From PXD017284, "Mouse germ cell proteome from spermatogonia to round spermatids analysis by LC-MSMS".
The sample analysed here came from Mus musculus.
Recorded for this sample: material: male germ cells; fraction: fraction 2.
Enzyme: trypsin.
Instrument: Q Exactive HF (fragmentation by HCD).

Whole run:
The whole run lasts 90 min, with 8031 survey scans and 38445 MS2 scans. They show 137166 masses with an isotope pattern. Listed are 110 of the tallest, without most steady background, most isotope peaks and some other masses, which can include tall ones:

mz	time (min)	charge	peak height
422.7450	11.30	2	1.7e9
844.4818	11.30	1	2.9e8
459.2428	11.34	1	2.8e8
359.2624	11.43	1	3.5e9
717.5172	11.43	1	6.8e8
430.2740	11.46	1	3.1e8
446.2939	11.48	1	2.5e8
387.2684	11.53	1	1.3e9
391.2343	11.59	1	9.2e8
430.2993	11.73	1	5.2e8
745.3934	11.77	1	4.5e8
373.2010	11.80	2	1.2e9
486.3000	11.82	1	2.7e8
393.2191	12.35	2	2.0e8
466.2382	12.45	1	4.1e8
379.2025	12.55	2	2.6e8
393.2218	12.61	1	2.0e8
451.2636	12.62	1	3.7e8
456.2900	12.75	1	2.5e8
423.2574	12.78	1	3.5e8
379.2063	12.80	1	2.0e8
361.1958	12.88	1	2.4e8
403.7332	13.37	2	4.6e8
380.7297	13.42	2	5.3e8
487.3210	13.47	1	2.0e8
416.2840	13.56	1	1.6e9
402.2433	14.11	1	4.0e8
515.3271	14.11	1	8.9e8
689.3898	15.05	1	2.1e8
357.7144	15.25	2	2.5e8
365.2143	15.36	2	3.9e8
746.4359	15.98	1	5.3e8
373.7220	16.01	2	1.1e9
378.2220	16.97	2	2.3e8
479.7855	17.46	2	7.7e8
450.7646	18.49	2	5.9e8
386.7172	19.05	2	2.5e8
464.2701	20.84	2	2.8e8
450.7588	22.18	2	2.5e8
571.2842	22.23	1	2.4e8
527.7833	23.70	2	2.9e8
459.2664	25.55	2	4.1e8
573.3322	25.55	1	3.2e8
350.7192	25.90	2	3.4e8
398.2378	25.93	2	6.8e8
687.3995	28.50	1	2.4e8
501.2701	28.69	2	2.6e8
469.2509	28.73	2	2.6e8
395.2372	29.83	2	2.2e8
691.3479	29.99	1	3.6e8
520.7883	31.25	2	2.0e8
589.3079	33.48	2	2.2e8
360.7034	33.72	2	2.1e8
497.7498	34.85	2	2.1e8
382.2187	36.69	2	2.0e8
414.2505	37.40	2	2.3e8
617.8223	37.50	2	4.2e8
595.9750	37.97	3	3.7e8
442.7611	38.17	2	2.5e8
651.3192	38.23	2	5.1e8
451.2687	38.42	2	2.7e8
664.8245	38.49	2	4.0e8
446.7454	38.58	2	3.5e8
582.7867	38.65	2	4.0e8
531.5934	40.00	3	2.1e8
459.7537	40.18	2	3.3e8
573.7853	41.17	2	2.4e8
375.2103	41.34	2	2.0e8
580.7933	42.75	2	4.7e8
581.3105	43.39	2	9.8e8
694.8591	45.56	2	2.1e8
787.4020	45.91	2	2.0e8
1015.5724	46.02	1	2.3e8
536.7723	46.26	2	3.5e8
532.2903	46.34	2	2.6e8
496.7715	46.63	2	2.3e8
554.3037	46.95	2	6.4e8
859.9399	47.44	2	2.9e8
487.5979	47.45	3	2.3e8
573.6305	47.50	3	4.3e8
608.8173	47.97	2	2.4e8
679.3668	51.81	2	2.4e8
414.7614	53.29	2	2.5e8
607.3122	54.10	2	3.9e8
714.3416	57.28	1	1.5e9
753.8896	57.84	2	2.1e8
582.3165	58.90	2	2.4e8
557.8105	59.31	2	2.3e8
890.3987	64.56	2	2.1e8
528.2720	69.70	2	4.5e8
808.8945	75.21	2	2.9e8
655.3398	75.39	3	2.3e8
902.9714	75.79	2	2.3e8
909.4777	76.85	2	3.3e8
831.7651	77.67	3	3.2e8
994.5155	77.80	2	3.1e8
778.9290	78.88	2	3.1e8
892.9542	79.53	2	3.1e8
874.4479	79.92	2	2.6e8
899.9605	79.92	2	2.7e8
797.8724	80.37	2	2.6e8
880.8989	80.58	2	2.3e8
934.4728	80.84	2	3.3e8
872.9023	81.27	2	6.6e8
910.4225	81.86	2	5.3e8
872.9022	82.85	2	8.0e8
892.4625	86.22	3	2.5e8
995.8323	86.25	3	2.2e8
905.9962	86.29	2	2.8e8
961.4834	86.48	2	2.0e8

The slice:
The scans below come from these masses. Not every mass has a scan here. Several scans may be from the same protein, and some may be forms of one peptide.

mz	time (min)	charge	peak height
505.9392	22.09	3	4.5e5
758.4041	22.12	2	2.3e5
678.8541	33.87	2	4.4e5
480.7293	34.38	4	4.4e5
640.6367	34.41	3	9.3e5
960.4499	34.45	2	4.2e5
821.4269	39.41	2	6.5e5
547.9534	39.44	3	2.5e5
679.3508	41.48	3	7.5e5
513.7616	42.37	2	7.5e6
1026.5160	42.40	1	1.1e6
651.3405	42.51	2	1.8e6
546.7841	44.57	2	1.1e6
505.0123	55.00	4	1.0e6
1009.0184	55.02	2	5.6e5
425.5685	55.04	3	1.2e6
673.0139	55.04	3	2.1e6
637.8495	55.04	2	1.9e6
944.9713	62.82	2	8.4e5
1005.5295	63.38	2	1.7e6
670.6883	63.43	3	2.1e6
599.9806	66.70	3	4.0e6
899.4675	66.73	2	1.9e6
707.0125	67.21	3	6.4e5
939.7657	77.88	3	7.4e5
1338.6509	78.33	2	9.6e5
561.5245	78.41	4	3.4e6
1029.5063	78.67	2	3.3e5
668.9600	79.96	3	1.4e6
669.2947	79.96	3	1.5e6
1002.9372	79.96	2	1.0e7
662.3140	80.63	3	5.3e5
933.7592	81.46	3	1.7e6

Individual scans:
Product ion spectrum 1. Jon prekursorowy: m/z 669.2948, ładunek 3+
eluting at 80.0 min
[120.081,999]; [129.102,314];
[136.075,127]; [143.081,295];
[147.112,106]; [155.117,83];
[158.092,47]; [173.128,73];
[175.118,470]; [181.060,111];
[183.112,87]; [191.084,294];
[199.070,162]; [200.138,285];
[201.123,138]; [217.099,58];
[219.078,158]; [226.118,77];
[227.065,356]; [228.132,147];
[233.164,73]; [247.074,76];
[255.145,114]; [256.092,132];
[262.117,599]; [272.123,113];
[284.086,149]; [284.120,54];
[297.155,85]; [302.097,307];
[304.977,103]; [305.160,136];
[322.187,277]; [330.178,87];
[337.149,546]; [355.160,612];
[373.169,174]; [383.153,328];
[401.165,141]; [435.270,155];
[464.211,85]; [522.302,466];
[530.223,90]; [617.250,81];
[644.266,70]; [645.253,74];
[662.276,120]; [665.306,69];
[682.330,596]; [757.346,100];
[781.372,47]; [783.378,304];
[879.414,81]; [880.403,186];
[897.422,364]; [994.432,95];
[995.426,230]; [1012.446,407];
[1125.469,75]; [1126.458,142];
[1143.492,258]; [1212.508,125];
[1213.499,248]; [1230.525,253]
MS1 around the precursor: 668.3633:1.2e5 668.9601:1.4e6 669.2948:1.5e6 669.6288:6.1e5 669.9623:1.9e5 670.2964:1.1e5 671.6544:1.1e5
Fragment annotation: y1 175.118, y2 322.187, y3 435.270, y4 522.302, y5 682.330, y6 783.378, y7 897.422, y8 1012.446, y9 1143.492, y10 1230.525, b3 302.097, b4 401.165, b6 662.276, y1-NH3 158.092, y2-NH3 305.160, y5-NH3 665.306, y7-H2O 879.414, y7-NH3 880.403, y8-H2O 994.432, y8-NH3 995.426, y9-H2O 1125.469, y9-NH3 1126.458, y10-H2O 1212.508, y10-NH3 1213.499, b2-H2O 227.065, b3-H2O 284.086, b4-H2O 383.153, b5-H2O 530.223, b6-H2O 644.266, b6-NH3 645.253, b7-H2O 757.346, a4 373.169, internal-IS-CO 173.128, internal-IS-H2O 183.112, internal-SM-CO 191.084, internal-NI-CO 200.138, internal-IS 201.123, internal-SM 219.078, internal-NI 228.132, internal-MD 247.074, internal-FN 262.117, internal-DGV 272.123, F immonium 120.081
Ranked matches:
- EDGVFNISMDNTC(cam)SLFR as its M+1 isotope: 0.99
From: GMP synthase [glutamine-hydrolyzing] (Gmps, Q3THK7)

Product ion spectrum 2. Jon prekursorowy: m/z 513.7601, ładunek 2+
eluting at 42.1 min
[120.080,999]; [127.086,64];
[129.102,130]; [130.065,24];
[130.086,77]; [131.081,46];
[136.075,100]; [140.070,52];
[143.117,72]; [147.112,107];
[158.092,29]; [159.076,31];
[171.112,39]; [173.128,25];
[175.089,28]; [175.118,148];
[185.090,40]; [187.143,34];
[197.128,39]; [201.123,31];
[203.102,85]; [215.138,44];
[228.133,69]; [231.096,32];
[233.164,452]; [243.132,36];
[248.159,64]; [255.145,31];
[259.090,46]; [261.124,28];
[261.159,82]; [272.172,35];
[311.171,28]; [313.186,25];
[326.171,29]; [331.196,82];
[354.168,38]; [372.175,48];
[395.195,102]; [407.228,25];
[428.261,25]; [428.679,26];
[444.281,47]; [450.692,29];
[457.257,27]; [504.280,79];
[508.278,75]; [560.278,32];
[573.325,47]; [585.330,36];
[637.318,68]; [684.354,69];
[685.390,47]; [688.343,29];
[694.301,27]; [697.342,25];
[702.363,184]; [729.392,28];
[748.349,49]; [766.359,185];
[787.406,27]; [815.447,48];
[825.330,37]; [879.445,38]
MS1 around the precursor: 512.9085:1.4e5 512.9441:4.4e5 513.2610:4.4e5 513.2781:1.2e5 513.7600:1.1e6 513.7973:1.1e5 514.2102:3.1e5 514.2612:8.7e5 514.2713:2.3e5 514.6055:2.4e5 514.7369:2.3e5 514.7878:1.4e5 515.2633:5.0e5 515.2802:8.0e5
Fragment annotation: y1 147.112, y2 248.159, y3 395.195, y4 508.278, y5 637.318, y6 766.359, y7 879.445, b2 261.159, y1-H2O 129.102, y1-NH3 130.086, y3-CH4SO 331.196, y4-CH4SO 444.281, y5-CH4SO 573.325, y6-CH4SO 702.363, y6-H2O 748.349, y7-CH4SO 815.447, a2 233.164, internal-LE-CO 215.138, internal-EE-CO 231.096, internal-LE 243.132, internal-EE 259.090, internal-IM(ox) 261.124, internal-LEE 372.175, F immonium 120.080
Ranked matches:
- FLEEIM(ox)TK: 0.99
From: Inosine-5'-monophosphate dehydrogenase 2 (Impdh2, P24547)

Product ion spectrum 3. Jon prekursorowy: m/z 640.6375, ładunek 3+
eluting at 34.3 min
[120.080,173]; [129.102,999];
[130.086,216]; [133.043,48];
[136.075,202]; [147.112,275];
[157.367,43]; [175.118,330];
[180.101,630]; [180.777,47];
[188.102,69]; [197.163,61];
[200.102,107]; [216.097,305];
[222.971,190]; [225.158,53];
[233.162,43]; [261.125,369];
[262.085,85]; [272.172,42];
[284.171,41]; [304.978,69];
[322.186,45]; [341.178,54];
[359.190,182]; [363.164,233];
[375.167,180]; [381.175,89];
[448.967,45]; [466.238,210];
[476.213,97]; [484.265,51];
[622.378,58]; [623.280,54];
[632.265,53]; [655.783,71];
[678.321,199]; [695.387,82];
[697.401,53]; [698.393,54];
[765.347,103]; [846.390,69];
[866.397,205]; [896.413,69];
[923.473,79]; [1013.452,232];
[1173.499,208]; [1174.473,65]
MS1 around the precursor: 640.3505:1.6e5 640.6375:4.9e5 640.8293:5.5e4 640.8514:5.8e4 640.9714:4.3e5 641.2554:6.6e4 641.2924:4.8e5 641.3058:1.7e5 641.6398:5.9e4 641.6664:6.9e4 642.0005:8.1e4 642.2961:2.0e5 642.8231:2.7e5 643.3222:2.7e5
Fragment annotation: y1 175.118, y3 466.238, y5 678.321, y6 765.347, y7 866.397, y8 1013.452, y9 1173.499, y10^2 655.783, y15^2 896.413, b2-NH3 225.158, F immonium 120.080, C(cam) immonium 133.043, Y immonium 136.075
Ranked matches:
- KLAEPAHC(cam)FTSPDYQR: 0.99
From: Splicing regulator SDE2 (Sde2, Q8K1J5)

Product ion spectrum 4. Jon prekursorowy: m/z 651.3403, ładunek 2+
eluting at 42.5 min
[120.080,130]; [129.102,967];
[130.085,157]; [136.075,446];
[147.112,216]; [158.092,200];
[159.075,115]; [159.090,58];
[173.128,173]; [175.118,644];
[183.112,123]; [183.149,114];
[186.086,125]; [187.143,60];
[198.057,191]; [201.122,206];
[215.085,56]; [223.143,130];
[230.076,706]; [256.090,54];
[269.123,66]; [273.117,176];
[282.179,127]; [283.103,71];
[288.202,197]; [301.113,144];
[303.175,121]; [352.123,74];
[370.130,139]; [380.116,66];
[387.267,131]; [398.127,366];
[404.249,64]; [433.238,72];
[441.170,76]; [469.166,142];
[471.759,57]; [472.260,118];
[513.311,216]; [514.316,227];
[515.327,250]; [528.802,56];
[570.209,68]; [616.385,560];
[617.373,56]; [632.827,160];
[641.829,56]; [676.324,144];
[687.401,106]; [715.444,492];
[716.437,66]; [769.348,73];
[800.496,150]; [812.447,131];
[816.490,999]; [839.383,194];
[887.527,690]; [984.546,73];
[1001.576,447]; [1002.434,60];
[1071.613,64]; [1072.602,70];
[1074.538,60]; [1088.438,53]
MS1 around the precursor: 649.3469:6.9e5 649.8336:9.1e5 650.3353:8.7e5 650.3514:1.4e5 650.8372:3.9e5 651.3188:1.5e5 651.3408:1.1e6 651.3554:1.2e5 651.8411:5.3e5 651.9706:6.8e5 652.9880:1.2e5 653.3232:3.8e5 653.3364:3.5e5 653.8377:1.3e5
Fragment annotation: y1 175.118, y2 288.202, y3 387.267, y4 515.327, y6 715.444, y7 816.490, y8 887.527, y9 1001.576, y10 1072.602, b3 230.076, b4 301.113, y1-NH3 158.092, y9-NH3 984.546, b4-H2O 283.103, b5-NH3 398.127, b6-NH3 469.166, b7-NH3 570.209, b9-H2O 769.348, a4 273.117, internal-TV-CO 173.128, internal-TV-H2O 183.112, internal-AN 186.086, internal-TV 201.122
Ranked matches:
- GGN(deam)ANATVTQVLR: 0.95
From: Ribosome production factor 2 homolog (Rpf2, Q9JJ80)

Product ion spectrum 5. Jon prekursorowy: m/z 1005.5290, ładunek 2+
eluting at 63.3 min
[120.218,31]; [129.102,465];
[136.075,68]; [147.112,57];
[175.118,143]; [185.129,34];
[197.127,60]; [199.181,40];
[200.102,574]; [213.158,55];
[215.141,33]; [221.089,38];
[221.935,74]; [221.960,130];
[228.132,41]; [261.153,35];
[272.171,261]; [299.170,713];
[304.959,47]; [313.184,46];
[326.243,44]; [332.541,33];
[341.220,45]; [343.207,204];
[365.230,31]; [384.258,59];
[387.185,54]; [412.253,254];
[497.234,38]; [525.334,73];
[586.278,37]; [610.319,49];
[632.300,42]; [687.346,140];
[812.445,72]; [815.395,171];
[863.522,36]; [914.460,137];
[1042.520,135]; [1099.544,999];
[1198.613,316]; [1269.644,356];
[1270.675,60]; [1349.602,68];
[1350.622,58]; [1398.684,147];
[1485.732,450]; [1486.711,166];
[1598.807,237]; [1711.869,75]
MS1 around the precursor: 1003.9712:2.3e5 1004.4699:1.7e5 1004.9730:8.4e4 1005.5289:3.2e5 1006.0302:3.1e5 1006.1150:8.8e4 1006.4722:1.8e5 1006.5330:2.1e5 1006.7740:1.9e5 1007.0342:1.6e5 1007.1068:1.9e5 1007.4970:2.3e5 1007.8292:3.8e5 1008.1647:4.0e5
Fragment annotation: y1 175.118, y2 272.171, y3 343.207, y6 687.346, y7 815.395, y8 914.460, y9 1042.520, y10 1099.544, y11 1198.613, y12 1269.644, y13 1398.684, y14 1485.732, y15 1598.807, y16 1711.869, b2 200.102, b3 299.170, b4 412.253, b5 525.334, b8 812.445, a4 384.258, internal-VL 213.158, internal-QV 228.132, internal-VLL 326.243, internal-SEAV 387.185
Ranked matches:
- AQVLLSEAVGQVQSQEAPR: 0.99
From: Separin (Espl1, P60330)

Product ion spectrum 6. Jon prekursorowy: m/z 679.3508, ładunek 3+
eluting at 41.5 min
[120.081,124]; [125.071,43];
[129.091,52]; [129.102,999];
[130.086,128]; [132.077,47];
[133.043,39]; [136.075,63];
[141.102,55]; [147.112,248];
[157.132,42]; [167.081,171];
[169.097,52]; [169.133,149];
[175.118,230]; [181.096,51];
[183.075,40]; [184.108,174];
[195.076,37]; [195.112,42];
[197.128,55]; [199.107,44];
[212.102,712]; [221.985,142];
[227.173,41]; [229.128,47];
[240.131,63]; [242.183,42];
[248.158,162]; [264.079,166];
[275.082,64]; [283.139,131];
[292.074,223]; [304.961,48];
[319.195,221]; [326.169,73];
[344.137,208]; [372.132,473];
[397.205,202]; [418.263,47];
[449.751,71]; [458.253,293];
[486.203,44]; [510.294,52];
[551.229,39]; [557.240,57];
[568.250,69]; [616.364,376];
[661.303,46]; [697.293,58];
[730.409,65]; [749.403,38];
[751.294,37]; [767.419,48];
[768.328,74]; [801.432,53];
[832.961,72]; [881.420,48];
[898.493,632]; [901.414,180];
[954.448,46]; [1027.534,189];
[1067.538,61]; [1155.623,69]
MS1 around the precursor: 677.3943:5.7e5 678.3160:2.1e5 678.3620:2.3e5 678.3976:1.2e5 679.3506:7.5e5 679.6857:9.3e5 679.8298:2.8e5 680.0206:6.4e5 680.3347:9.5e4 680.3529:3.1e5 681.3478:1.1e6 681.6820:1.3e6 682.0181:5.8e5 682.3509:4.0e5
Fragment annotation: y1 147.112, y2 248.158, y3 319.195, y4 418.263, y6 616.364, y7 730.409, y8 801.432, y9 898.493, y9^2 449.751, y10 1027.534, y11 1155.623, y16^2 832.961, b2 212.102, b3 372.132, b5 568.250, b6 697.293, b7 768.328, b8 881.420, y1-H2O 129.102, y1-NH3 130.086, b2-NH3 195.076, b5-NH3 551.229, b7-NH3 751.294, a2 184.108, a3 344.137, internal-PA-CO 141.102, internal-PA 169.097, internal-PV-CO 169.133, internal-PT-H2O 181.096, internal-PV 197.128, internal-PT 199.107, internal-LK 242.183, internal-PAN 283.139, internal-PVE 326.169, internal-PVEA 397.205, C(cam) immonium 133.043
Ranked matches:
- PNC(cam)PVEALKEPANPTVATK: 0.99
From: Cyclin-dependent kinase 7 (Cdk7, Q03147)

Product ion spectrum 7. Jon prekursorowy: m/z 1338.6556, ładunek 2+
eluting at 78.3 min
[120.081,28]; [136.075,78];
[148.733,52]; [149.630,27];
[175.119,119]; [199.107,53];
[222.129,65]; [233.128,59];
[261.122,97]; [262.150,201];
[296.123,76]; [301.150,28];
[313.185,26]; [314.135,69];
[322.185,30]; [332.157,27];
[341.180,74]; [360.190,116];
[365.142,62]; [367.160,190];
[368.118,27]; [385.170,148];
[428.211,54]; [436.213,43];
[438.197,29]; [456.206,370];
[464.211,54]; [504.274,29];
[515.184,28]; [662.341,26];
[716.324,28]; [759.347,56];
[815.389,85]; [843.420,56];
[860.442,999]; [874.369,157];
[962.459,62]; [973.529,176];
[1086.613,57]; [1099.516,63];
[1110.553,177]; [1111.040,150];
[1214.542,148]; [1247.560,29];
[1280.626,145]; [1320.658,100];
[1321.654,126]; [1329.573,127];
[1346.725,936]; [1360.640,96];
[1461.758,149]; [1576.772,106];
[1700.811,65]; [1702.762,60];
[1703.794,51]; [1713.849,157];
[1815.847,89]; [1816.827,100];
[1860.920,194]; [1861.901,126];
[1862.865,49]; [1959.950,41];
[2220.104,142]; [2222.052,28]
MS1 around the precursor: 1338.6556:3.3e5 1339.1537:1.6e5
Fragment annotation: y1 175.119, y2 262.150, y4 504.274, y6 662.341, y8 860.442, y9 973.529, y10 1086.613, y12 1346.725, y13 1461.758, y14 1576.772, y15 1713.849, y16 1860.920, y17 1959.950, y19 2220.104, y19^2 1110.553, y23^2 1280.626, b3 314.135, b4 385.170, b5 456.206, b7 716.324, b8 815.389, b9 962.459, b10 1099.516, b11 1214.542, b12 1329.573, b15 1702.762, b16 1815.847, y8-NH3 843.420, b3-H2O 296.123, b4-H2O 367.160, b5-H2O 438.197, a5 428.211, internal-PT 199.107, internal-PY-CO 233.128, internal-PY 261.122, internal-APY 332.157, internal-PTAA 341.180, internal-PYV 360.190, internal-HDD 368.118, internal-FHDD 515.184, internal-PYVFHD 759.347, F immonium 120.081, Y immonium 136.075
Ranked matches:
- DPTAAPYVFHDDPYLIPTSALESR as its M+1 isotope: 0.90
From: Small ribosomal subunit protein mS39 (Ptcd3, Q14C51)

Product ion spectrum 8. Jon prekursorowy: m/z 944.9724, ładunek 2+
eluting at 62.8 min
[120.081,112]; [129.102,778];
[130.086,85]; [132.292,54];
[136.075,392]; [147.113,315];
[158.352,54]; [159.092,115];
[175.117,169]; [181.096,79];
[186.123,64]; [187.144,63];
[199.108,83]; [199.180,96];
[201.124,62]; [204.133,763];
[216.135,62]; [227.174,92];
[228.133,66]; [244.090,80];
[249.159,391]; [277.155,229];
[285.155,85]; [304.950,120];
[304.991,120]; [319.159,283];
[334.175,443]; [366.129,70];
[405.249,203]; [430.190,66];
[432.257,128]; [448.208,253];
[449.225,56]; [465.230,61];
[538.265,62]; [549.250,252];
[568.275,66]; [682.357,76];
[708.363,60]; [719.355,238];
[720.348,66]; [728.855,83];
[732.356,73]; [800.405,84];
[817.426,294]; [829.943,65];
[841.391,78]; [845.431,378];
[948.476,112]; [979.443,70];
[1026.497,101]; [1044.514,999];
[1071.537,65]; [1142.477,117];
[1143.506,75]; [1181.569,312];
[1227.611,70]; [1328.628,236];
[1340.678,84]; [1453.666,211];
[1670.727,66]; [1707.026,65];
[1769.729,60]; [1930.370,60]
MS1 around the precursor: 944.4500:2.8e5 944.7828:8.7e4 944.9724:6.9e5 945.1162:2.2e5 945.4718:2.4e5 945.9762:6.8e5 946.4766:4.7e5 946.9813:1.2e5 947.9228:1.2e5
Fragment annotation: y1 147.113, y2 204.133, y3 319.159, y4 448.208, y5 549.250, y7 719.355, y10 1044.514, y11 1181.569, y12 1328.628, y13^2 728.855, b2 277.155, b3 334.175, b6 708.363, b7 845.431, b9 1071.537, b11 1227.611, b12 1340.678, y1-H2O 129.102, y1-NH3 130.086, y2-H2O 186.123, y4-H2O 430.190, y8-H2O 800.405, y9-H2O^2 465.230, y10-H2O 1026.497, y13-NH3^2 720.348, a2 249.159, internal-VQ 228.133, internal-GVQ 285.155, F immonium 120.081, Y immonium 136.075
Ranked matches:
- LYGVQFHPEVGLTEN(deam)GK: 0.99
From: GMP synthase [glutamine-hydrolyzing] (Gmps, Q3THK7)

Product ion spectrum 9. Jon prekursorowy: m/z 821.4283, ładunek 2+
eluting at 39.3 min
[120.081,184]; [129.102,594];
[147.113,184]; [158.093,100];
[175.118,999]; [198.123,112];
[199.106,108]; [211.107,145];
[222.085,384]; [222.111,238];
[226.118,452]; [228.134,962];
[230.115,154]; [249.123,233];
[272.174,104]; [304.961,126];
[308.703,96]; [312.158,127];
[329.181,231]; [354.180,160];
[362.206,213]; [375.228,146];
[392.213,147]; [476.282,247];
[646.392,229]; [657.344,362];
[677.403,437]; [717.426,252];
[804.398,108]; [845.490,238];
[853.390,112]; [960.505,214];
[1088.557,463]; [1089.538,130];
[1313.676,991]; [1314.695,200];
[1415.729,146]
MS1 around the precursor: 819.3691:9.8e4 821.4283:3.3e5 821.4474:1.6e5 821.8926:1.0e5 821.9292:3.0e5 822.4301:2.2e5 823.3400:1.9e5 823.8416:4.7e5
Fragment annotation: y1 175.118, y3 375.228, y4 476.282, y6 646.392, y7 717.426, y8 845.490, y9 960.505, y10 1088.557, y12 1313.676, y12^2 657.344, b2 228.134, b3 329.181, y1-NH3 158.093, b2-NH3 211.107, b3-NH3 312.158, internal-PQ-CO 198.123, internal-TP 199.106, internal-PQ 226.118, internal-QT 230.115, internal-PQQ 354.180
Ranked matches:
- VQTPQQDQAGITSIR: 0.99
From: Unconventional myosin-XIX (Myo19, Q5SV80)

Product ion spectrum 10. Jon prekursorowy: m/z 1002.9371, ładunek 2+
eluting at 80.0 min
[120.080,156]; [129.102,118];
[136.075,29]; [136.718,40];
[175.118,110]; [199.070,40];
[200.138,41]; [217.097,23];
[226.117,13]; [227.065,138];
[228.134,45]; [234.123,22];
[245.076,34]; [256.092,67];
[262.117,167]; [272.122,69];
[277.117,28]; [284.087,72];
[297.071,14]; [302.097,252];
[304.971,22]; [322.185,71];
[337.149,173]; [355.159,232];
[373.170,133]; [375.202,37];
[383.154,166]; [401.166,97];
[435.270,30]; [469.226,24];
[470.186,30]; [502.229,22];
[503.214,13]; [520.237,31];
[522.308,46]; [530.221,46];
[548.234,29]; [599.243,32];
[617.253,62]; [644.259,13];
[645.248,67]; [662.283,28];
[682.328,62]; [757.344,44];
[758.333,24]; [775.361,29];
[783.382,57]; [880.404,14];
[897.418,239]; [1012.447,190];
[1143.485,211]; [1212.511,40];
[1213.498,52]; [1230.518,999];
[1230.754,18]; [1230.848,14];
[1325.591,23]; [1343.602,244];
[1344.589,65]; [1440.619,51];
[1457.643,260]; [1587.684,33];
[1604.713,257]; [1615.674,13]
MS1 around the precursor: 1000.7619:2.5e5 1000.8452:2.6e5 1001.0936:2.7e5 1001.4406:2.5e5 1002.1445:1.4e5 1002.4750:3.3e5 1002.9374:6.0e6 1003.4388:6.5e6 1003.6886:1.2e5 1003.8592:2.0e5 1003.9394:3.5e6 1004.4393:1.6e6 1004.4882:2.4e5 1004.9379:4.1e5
Fragment annotation: y1 175.118, y2 322.185, y3 435.270, y4 522.308, y5 682.328, y6 783.382, y7 897.418, y8 1012.447, y9 1143.485, y10 1230.518, y11 1343.602, y12 1457.643, y13 1604.713, b2 245.076, b3 302.097, b4 401.166, b5 548.234, b6 662.283, b7 775.361, y7-NH3 880.404, y10-H2O 1212.511, y10-NH3 1213.498, y11-H2O 1325.591, y12-NH3 1440.619, y13-NH3 1587.684, b2-H2O 227.065, b3-H2O 284.087, b4-H2O 383.154, b5-H2O 530.221, b6-H2O 644.259, b6-NH3 645.248, b7-H2O 757.344, b7-NH3 758.333, a4 373.170, a5 520.237, internal-NI-CO 200.138, internal-NI 228.134, internal-FN-CO 234.123, internal-FN 262.117, internal-DGV 272.122, internal-FNI 375.202, F immonium 120.080
Ranked matches:
- EDGVFNISMDNTC(cam)SLFR: 0.99
From: GMP synthase [glutamine-hydrolyzing] (Gmps, Q3THK7)

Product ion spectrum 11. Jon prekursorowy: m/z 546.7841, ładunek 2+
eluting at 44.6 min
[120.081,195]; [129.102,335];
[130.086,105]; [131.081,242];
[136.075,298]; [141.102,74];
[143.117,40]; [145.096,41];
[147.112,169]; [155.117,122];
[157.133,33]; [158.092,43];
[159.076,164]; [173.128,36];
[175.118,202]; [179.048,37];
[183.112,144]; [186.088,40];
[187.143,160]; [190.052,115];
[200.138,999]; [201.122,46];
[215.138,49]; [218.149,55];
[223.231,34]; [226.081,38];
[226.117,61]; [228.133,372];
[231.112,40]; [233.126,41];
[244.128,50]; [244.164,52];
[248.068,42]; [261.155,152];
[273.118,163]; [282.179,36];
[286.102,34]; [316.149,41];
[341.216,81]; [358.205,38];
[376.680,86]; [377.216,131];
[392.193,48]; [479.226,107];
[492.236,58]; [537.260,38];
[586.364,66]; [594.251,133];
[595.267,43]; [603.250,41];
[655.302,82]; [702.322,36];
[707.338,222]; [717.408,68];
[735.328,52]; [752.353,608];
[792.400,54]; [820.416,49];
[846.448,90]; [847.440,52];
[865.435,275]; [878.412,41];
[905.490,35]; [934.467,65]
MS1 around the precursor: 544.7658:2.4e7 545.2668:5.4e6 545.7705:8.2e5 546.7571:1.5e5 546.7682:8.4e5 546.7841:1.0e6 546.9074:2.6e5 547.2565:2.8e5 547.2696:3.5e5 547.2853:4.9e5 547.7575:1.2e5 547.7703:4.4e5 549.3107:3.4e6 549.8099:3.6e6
Fragment annotation: y1 175.118, y3 377.216, y4 492.236, y5 655.302, y6 752.353, y6^2 376.680, y7 865.435, b2 228.133, b3 341.216, y1-NH3 158.092, y6-NH3 735.328, a2 200.138, Y immonium 136.075
Ranked matches:
- NILPYDTTR: 0.99
From: Tyrosine-protein phosphatase non-receptor type 13 (Ptpn13, Q64512)
Likely also present: SANILDSMNK (2+, m/z 546.77): y1 147.112, b2 159.076, y2 261.155, b3 273.118, y3 392.193, y4 479.226, y5 594.251, y6 707.338, y7 820.416, y8 934.467

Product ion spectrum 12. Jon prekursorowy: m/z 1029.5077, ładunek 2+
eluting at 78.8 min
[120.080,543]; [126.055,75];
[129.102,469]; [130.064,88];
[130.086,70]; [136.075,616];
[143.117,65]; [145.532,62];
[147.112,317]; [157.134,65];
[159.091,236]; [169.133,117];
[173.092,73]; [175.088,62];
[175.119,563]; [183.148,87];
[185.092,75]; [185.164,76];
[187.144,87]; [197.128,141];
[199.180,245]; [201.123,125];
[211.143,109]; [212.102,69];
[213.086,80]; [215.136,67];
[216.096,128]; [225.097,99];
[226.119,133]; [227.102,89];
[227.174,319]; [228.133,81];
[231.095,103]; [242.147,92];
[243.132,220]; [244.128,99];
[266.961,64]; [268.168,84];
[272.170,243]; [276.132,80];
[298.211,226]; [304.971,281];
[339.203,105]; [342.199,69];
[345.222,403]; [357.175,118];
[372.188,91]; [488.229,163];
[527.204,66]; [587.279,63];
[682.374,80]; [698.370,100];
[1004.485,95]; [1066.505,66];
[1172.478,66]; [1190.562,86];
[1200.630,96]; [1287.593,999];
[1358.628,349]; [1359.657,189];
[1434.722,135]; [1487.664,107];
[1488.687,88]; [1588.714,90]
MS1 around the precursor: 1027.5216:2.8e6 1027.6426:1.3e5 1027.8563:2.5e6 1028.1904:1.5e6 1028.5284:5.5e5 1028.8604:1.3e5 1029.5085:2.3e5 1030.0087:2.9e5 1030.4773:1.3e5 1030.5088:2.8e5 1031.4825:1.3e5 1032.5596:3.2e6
Fragment annotation: y1 175.119, y3 345.222, y8 1004.485, y11 1287.593, y12 1358.628, y13 1487.664, y14 1588.714, b2 227.174, b3 298.211, b7-H2O 682.374, a2 199.180, internal-AT 173.092, internal-TE-H2O 213.086, internal-APG 226.119, internal-TE 231.095, internal-AAT 244.128, F immonium 120.080, Y immonium 136.075
Ranked matches:
- LLAATTEAPGEYFFSDGIR: 0.99
From: Inosine-5'-monophosphate dehydrogenase 2 (Impdh2, P24547)

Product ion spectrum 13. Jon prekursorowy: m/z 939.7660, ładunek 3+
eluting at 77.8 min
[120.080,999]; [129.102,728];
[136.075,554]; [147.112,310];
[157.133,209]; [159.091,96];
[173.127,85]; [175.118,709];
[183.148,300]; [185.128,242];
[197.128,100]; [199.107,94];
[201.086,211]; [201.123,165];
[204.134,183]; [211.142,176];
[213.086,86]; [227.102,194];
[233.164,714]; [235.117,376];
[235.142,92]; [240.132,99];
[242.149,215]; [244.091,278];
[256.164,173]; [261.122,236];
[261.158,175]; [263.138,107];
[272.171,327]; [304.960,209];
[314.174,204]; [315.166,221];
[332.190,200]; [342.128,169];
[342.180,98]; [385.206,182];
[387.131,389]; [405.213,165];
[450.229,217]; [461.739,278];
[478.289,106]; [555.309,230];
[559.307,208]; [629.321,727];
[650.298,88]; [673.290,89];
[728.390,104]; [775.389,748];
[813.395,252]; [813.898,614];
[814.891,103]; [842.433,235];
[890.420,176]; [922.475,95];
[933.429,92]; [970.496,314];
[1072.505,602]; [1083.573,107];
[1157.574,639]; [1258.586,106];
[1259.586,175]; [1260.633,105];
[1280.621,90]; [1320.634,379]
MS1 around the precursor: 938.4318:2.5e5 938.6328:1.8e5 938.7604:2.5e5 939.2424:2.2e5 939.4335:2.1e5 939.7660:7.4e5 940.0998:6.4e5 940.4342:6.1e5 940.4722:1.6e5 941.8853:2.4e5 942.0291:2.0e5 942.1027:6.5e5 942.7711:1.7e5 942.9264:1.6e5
Fragment annotation: y1 175.118, y3 478.289, y7 922.475, y7^2 461.739, y10^2 650.298, y18^2 1072.505, b3 387.131, b6 673.290, parent-H2O^3 933.429, internal-AGD 244.091, F immonium 120.080
Ranked matches:
- C(cam)PEGTKPMLIFAGDDFDVTEDFRR as its M+1 isotope: 0.85
From: Ribosome production factor 2 homolog (Rpf2, Q9JJ80)

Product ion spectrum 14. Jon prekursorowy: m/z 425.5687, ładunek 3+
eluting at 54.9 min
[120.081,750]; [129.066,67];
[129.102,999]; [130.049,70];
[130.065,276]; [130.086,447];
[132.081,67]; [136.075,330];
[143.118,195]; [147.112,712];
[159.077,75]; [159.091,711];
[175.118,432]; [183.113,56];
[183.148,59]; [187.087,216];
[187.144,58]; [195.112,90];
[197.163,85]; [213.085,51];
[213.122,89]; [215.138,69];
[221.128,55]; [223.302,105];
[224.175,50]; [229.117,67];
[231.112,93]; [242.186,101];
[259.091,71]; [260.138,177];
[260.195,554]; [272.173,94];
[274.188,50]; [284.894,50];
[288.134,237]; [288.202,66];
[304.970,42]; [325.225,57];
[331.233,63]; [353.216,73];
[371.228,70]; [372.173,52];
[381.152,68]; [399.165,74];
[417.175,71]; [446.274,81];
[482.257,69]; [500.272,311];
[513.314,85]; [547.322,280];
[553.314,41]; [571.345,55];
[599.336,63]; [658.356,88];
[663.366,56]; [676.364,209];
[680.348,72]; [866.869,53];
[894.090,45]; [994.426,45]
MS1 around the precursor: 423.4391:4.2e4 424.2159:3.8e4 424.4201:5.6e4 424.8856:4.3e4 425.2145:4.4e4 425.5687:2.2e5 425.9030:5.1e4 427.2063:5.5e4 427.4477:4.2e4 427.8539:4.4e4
Fragment annotation: y1 147.112, y2 260.195, y3 446.274, y4 547.322, y5 676.364, b2 242.186, b3 371.228, b4 500.272, b5 599.336, y1-H2O 129.102, y1-NH3 130.086, y5-H2O 658.356, b2-H2O 224.175, b3-H2O 353.216, b4-H2O 482.257, a5 571.345, internal-IEE 372.173, internal-ETW-H2O 399.165, internal-ETW 417.175, W immonium 159.091
Ranked matches:
- KIEEVETWLK: 0.99
From: Cell cycle checkpoint protein RAD17 (Rad17, Q6NXW6)

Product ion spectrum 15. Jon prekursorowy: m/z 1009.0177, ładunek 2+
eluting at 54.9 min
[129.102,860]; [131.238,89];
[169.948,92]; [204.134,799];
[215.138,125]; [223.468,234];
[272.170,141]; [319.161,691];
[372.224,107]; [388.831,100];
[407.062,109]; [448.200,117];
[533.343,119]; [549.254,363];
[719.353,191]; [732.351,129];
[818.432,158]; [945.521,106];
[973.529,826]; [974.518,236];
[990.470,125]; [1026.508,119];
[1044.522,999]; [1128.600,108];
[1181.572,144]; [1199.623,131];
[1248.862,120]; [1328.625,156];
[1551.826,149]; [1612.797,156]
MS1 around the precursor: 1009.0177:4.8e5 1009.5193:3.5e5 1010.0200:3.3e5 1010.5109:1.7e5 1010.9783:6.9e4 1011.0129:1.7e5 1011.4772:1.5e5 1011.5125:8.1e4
Compared with scan 8, the neutral mass is about 128.09 Da heavier. The peaks in common include scan 8's y2, y3, y4, y5, y7, y10, y11 and y12. Moved by the same mass: scan 8's b7 to 973.529 (b8 here), b9 to 1199.623 (b10 here).
Fragment annotation: y2 204.134, y3 319.161, y4 448.200, y5 549.254, y7 719.353, y8 818.432, y10 1044.522, y11 1181.572, y12 1328.625, y15 1612.797, b8 973.529, b10 1199.623, y1-H2O 129.102, y10-H2O 1026.508, b14-H2O 1551.826, internal-LT 215.138
Ranked matches:
- KLYGVQFHPEVGLTEN(deam)GK: 0.99
From: GMP synthase [glutamine-hydrolyzing] (Gmps, Q3THK7)

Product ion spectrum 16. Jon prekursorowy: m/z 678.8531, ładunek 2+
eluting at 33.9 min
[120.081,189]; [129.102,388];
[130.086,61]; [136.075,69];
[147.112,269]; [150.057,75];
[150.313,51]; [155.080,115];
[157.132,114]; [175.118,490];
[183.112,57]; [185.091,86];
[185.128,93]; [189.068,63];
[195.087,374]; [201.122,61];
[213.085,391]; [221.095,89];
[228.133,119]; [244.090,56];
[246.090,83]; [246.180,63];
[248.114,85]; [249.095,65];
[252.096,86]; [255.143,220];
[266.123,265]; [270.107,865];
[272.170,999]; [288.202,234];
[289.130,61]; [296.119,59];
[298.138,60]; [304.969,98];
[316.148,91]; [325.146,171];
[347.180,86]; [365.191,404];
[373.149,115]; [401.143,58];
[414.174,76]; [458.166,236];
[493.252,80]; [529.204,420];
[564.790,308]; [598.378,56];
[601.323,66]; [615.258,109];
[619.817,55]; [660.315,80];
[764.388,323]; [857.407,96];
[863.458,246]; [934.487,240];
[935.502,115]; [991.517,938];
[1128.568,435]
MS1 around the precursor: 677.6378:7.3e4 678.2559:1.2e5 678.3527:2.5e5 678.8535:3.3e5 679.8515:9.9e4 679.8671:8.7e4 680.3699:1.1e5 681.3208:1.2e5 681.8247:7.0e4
Fragment annotation: y1 175.118, y2 272.170, y5 601.323, y6 764.388, y7 863.458, y8 934.487, y9 991.517, y10 1128.568, y10^2 564.790, b2 228.133, b3 365.191, b5 493.252, y2-NH3 255.143, y11-H2O^2 619.817, b3-H2O 347.180, internal-SL-H2O 183.112, internal-HG 195.087, internal-SL 201.122, internal-QH 266.123, Y immonium 136.075
Ranked matches:
- VQHGAVYSLEPR as its M+1 isotope: 0.99
From: Splicing regulator SDE2 (Sde2, Q8K1J5)

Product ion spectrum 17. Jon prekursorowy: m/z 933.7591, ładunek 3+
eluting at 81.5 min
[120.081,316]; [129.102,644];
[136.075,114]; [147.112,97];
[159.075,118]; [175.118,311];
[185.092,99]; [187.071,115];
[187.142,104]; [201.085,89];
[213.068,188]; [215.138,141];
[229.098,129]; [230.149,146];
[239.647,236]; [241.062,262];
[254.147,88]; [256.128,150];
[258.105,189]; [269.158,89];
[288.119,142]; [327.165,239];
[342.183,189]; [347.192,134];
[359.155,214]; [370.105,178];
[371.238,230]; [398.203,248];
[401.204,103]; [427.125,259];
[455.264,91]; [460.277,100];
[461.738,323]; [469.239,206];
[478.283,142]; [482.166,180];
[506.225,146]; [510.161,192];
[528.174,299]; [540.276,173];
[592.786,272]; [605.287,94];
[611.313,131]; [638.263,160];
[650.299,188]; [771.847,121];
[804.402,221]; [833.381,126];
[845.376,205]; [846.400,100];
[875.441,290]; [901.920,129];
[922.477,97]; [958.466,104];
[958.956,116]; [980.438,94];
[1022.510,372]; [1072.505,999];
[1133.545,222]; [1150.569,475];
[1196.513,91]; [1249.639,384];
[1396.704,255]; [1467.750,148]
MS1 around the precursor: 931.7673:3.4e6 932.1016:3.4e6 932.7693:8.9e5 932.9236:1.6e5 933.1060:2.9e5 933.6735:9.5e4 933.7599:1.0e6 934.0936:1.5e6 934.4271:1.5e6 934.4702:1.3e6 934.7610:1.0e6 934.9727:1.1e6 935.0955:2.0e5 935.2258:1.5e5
Fragment annotation: y1 175.118, y3 478.283, y3^2 239.647, y7 922.477, y7^2 461.738, y9^2 592.786, y10^2 650.299, y13^2 771.847, y14^2 845.376, y15^2 901.920, y16^2 958.466, y18^2 1072.505, b2 241.062, b3 370.105, b4 427.125, b5 528.174, y3-H2O 460.277, b5-H2O 510.161, b6-H2O 638.263, a2 213.068, internal-EGT 288.119, internal-PML 342.183, internal-PMLI 455.264, F immonium 120.081
Ranked matches:
- C(pyrocam)PEGTKPMLIFAGDDFDVTEDFRR: 0.75
From: Ribosome production factor 2 homolog (Rpf2, Q9JJ80), if the peptide is right

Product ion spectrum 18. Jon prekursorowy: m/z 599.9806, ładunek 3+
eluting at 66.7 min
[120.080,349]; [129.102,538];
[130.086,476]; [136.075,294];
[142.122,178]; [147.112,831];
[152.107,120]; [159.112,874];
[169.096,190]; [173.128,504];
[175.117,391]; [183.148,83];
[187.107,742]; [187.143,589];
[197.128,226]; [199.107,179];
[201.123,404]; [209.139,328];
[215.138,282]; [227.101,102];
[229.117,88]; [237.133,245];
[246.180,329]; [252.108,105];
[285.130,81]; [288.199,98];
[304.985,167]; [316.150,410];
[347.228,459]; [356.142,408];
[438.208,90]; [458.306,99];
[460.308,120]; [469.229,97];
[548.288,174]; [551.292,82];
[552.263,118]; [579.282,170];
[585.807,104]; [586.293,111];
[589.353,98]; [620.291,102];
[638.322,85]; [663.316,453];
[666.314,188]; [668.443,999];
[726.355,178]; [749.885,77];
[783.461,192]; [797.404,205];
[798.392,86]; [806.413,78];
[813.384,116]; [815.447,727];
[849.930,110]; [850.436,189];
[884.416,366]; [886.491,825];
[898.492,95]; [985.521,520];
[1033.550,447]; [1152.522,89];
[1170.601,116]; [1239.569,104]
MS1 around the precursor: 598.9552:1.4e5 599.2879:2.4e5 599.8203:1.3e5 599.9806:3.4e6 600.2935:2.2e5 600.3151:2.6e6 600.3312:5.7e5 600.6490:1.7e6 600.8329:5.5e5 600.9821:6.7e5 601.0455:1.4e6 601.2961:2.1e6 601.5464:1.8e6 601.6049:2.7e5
Fragment annotation: y1 147.112, y2 246.180, y3 347.228, y4 460.308, y5 589.353, y7 815.447, y8 886.491, y9 1033.550, y10 1170.601, y10^2 585.807, y13^2 749.885, y14^2 806.413, y15^2 849.930, b2 187.107, b13^2 726.355, y1-H2O 129.102, y1-NH3 130.086, y14-H2O^2 797.404, b2-H2O 169.096, a2 159.112, internal-SL-CO 173.128, internal-LT-CO 187.143, internal-LT-H2O 197.128, internal-PE-CO 199.107, internal-SL 201.123, internal-LT 215.138, internal-PE 227.101, internal-LD 229.117, internal-NH 252.108, internal-SLD 316.150, internal-PEE 356.142, internal-PEEL 469.229, F immonium 120.080, y15^2 13C 850.436
Ranked matches:
- VSLDVNHFAPEELTVK: 0.99
From: Heat shock protein beta-1 (Hspb1, P14602)

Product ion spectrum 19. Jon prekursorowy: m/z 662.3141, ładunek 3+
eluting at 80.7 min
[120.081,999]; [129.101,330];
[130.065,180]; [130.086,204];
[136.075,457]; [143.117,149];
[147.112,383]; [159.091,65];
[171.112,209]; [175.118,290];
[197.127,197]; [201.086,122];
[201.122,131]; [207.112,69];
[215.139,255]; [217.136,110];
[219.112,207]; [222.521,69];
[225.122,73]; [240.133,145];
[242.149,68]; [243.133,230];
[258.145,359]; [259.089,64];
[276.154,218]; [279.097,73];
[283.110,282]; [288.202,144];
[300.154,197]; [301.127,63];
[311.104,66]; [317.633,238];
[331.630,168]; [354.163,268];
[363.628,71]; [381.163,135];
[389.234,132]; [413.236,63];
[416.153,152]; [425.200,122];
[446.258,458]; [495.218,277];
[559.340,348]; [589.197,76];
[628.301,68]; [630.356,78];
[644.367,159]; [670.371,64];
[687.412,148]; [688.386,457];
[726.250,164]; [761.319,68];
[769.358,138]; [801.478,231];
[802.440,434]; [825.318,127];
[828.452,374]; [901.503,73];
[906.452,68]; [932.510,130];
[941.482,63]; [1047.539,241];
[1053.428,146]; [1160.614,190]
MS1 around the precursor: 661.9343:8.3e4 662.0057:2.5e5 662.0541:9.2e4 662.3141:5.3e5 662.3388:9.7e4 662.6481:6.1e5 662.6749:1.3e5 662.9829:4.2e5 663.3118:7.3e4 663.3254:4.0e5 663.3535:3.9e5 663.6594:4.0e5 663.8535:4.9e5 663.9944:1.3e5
Fragment annotation: y1 147.112, y2 276.154, y3 389.234, y4 446.258, y5 559.340, y6 688.386, y7 801.478, y8 932.510, y9 1047.539, y10 1160.614, y11^2 630.356, b2 311.104, b4 589.197, b5 726.250, b5^2 363.628, b6 825.318, b8 1053.428, y1-H2O 129.101, y1-NH3 130.086, y2-H2O 258.145, y2-NH3^2 130.065, y6-H2O 670.371, b6-CH4SO 761.319, a2 283.110, internal-ELG 300.154, internal-IELG 413.236, internal-DYH 416.153, Y immonium 136.075
Ranked matches:
- M(ox)YDYHVLDMIELGIEK: 0.99
From: Ribosome production factor 2 homolog (Rpf2, Q9JJ80)

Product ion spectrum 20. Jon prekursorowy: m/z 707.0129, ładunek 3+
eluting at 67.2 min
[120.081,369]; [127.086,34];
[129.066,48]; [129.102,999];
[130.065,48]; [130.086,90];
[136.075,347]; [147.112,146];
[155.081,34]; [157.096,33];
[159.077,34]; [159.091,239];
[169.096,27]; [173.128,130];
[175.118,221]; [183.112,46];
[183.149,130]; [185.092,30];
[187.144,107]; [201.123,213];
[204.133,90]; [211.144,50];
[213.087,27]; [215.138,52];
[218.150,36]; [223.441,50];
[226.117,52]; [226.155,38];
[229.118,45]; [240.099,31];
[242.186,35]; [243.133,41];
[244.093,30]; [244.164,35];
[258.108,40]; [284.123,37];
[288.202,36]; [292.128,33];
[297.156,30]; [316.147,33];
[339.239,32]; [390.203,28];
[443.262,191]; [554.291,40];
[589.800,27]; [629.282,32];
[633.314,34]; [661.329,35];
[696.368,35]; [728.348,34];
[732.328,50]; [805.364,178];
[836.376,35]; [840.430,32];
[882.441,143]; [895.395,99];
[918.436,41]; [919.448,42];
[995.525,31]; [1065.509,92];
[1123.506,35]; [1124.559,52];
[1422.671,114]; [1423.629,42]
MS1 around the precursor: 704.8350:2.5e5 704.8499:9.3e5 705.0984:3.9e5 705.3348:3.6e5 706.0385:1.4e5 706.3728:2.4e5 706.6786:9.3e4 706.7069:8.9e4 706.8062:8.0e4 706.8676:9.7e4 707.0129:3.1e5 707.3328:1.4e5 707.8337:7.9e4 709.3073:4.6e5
Fragment annotation: y1 147.112, y2 218.150, y4 443.262, y6 732.328, y7 895.395, y9 1123.506, y11 1422.671, b2 226.155, b7 696.368, b8 882.441, b9 995.525, b10 1124.559, y1-H2O 129.102, y1-NH3 130.086, y2-NH3 201.123, y5-H2O 554.291, b4-NH3^2 169.096, internal-PAG 226.117, internal-PQA 297.156, Y immonium 136.075, W immonium 159.091
Ranked matches:
- KPAGVDQWLEVYC(cam)EPQAK as its M+1 isotope: 0.99
From: DNA repair protein complementing XP-C cells homolog (Xpc, P51612)

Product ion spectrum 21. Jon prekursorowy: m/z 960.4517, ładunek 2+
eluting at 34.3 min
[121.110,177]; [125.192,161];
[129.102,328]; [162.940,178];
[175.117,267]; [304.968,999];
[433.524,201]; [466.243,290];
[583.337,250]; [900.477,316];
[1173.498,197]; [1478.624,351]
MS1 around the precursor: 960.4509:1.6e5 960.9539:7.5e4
Same neutral mass as scan 3, in a different charge state and at about the same time. The peaks in common include that scan's y1, y3 and y9.
Fragment annotation: y1 175.117, y3 466.243, y9 1173.498, y12 1478.624
Ranked matches:
- KLAEPAHC(cam)FTSPDYQR: 0.90
From: Splicing regulator SDE2 (Sde2, Q8K1J5)

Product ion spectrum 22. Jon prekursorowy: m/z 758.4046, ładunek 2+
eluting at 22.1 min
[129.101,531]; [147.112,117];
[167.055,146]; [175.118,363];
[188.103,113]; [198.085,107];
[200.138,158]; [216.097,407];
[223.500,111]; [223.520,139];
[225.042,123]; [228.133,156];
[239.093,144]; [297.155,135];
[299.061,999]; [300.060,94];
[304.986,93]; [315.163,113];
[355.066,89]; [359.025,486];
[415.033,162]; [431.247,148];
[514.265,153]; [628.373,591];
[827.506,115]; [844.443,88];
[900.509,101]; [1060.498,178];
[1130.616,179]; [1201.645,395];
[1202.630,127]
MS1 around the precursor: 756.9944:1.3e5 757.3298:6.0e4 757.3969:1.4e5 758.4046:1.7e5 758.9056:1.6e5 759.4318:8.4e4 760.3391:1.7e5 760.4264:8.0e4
Fragment annotation: y1 175.118, y6 628.373, y8 827.506, y11 1130.616, y12 1201.645, b2 216.097, b3 315.163, b2-H2O 198.085, b3-H2O 297.155, a2 188.103
Ranked matches:
- NTVASSEAKPAATIR: 0.90
From: Nuclear factor related to kappa-B-binding protein (Nfrkb, Q6PIJ4)

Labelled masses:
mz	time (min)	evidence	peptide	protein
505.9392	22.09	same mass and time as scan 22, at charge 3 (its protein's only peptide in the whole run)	NTVASSEAKPAATIR	Nfrkb (rests on one peptide)
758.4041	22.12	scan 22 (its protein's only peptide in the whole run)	NTVASSEAKPAATIR	Nfrkb (rests on one peptide)
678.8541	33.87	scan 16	VQHGAVYSLEPR as its M+1 isotope	Sde2
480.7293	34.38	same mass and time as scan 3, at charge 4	KLAEPAHC(cam)FTSPDYQR	Sde2
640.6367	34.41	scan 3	KLAEPAHC(cam)FTSPDYQR	Sde2
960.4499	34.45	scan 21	KLAEPAHC(cam)FTSPDYQR	Sde2
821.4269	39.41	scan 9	VQTPQQDQAGITSIR	Myo19
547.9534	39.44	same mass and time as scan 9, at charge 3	VQTPQQDQAGITSIR	Myo19
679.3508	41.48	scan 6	PNC(cam)PVEALKEPANPTVATK	Cdk7
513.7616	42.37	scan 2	FLEEIM(ox)TK	Impdh2
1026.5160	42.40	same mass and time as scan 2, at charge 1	FLEEIM(ox)TK	Impdh2
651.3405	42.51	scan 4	GGN(deam)ANATVTQVLR	Rpf2
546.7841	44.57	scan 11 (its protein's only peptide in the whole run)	NILPYDTTR	Ptpn13 (rests on one peptide)
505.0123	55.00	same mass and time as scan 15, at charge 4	KLYGVQFHPEVGLTEN(deam)GK	Gmps
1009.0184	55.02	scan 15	KLYGVQFHPEVGLTEN(deam)GK	Gmps
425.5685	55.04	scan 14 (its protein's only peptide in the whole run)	KIEEVETWLK	Rad17 (rests on one peptide)
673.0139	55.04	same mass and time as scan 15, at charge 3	KLYGVQFHPEVGLTEN(deam)GK	Gmps
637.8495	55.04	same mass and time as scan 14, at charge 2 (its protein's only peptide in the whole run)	KIEEVETWLK	Rad17 (rests on one peptide)
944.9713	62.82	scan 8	LYGVQFHPEVGLTEN(deam)GK	Gmps
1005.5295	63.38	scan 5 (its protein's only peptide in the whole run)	AQVLLSEAVGQVQSQEAPR	Espl1 (rests on one peptide)
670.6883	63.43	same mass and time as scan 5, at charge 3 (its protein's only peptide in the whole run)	AQVLLSEAVGQVQSQEAPR	Espl1 (rests on one peptide)
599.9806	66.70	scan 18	VSLDVNHFAPEELTVK	Hspb1
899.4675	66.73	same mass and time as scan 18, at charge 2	VSLDVNHFAPEELTVK	Hspb1
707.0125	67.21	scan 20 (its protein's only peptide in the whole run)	KPAGVDQWLEVYC(cam)EPQAK as its M+1 isotope	Xpc (rests on one peptide)
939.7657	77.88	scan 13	C(cam)PEGTKPMLIFAGDDFDVTEDFRR as its M+1 isotope	Rpf2
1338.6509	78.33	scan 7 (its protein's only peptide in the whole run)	DPTAAPYVFHDDPYLIPTSALESR as its M+1 isotope	Ptcd3 (rests on one peptide)
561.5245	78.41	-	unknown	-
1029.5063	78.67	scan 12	LLAATTEAPGEYFFSDGIR	Impdh2
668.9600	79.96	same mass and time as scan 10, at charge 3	EDGVFNISMDNTC(cam)SLFR	Gmps
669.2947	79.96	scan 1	EDGVFNISMDNTC(cam)SLFR as its M+1 isotope	Gmps
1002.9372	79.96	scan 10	EDGVFNISMDNTC(cam)SLFR	Gmps
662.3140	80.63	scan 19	M(ox)YDYHVLDMIELGIEK	Rpf2
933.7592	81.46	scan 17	C(pyrocam)PEGTKPMLIFAGDDFDVTEDFRR (uncertain)	Rpf2, if the peptide is right

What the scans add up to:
- Scans 1, 8, 10 and 15: 3 peptides of GMP synthase [glutamine-hydrolyzing] (Gmps, Q3THK7). These scans cover residues 125-141 and 183-200 of its 693 residues.
- Scans 2 and 12: 2 peptides of Inosine-5'-monophosphate dehydrogenase 2 (Impdh2, P24547). These scans cover residues 174-181 and 389-407 of its 514 residues.
- Scans 3, 16 and 21: 2 peptides of Splicing regulator SDE2 (Sde2, Q8K1J5). These scans cover residues 62-73 and 143-158 of its 448 residues.
- Scans 4, 13 and 19: 3 peptides of Ribosome production factor 2 homolog (Rpf2, Q9JJ80). These scans cover residues 38-50, 108-123 and 135-158 of its 306 residues. Scan 17 may belong here too.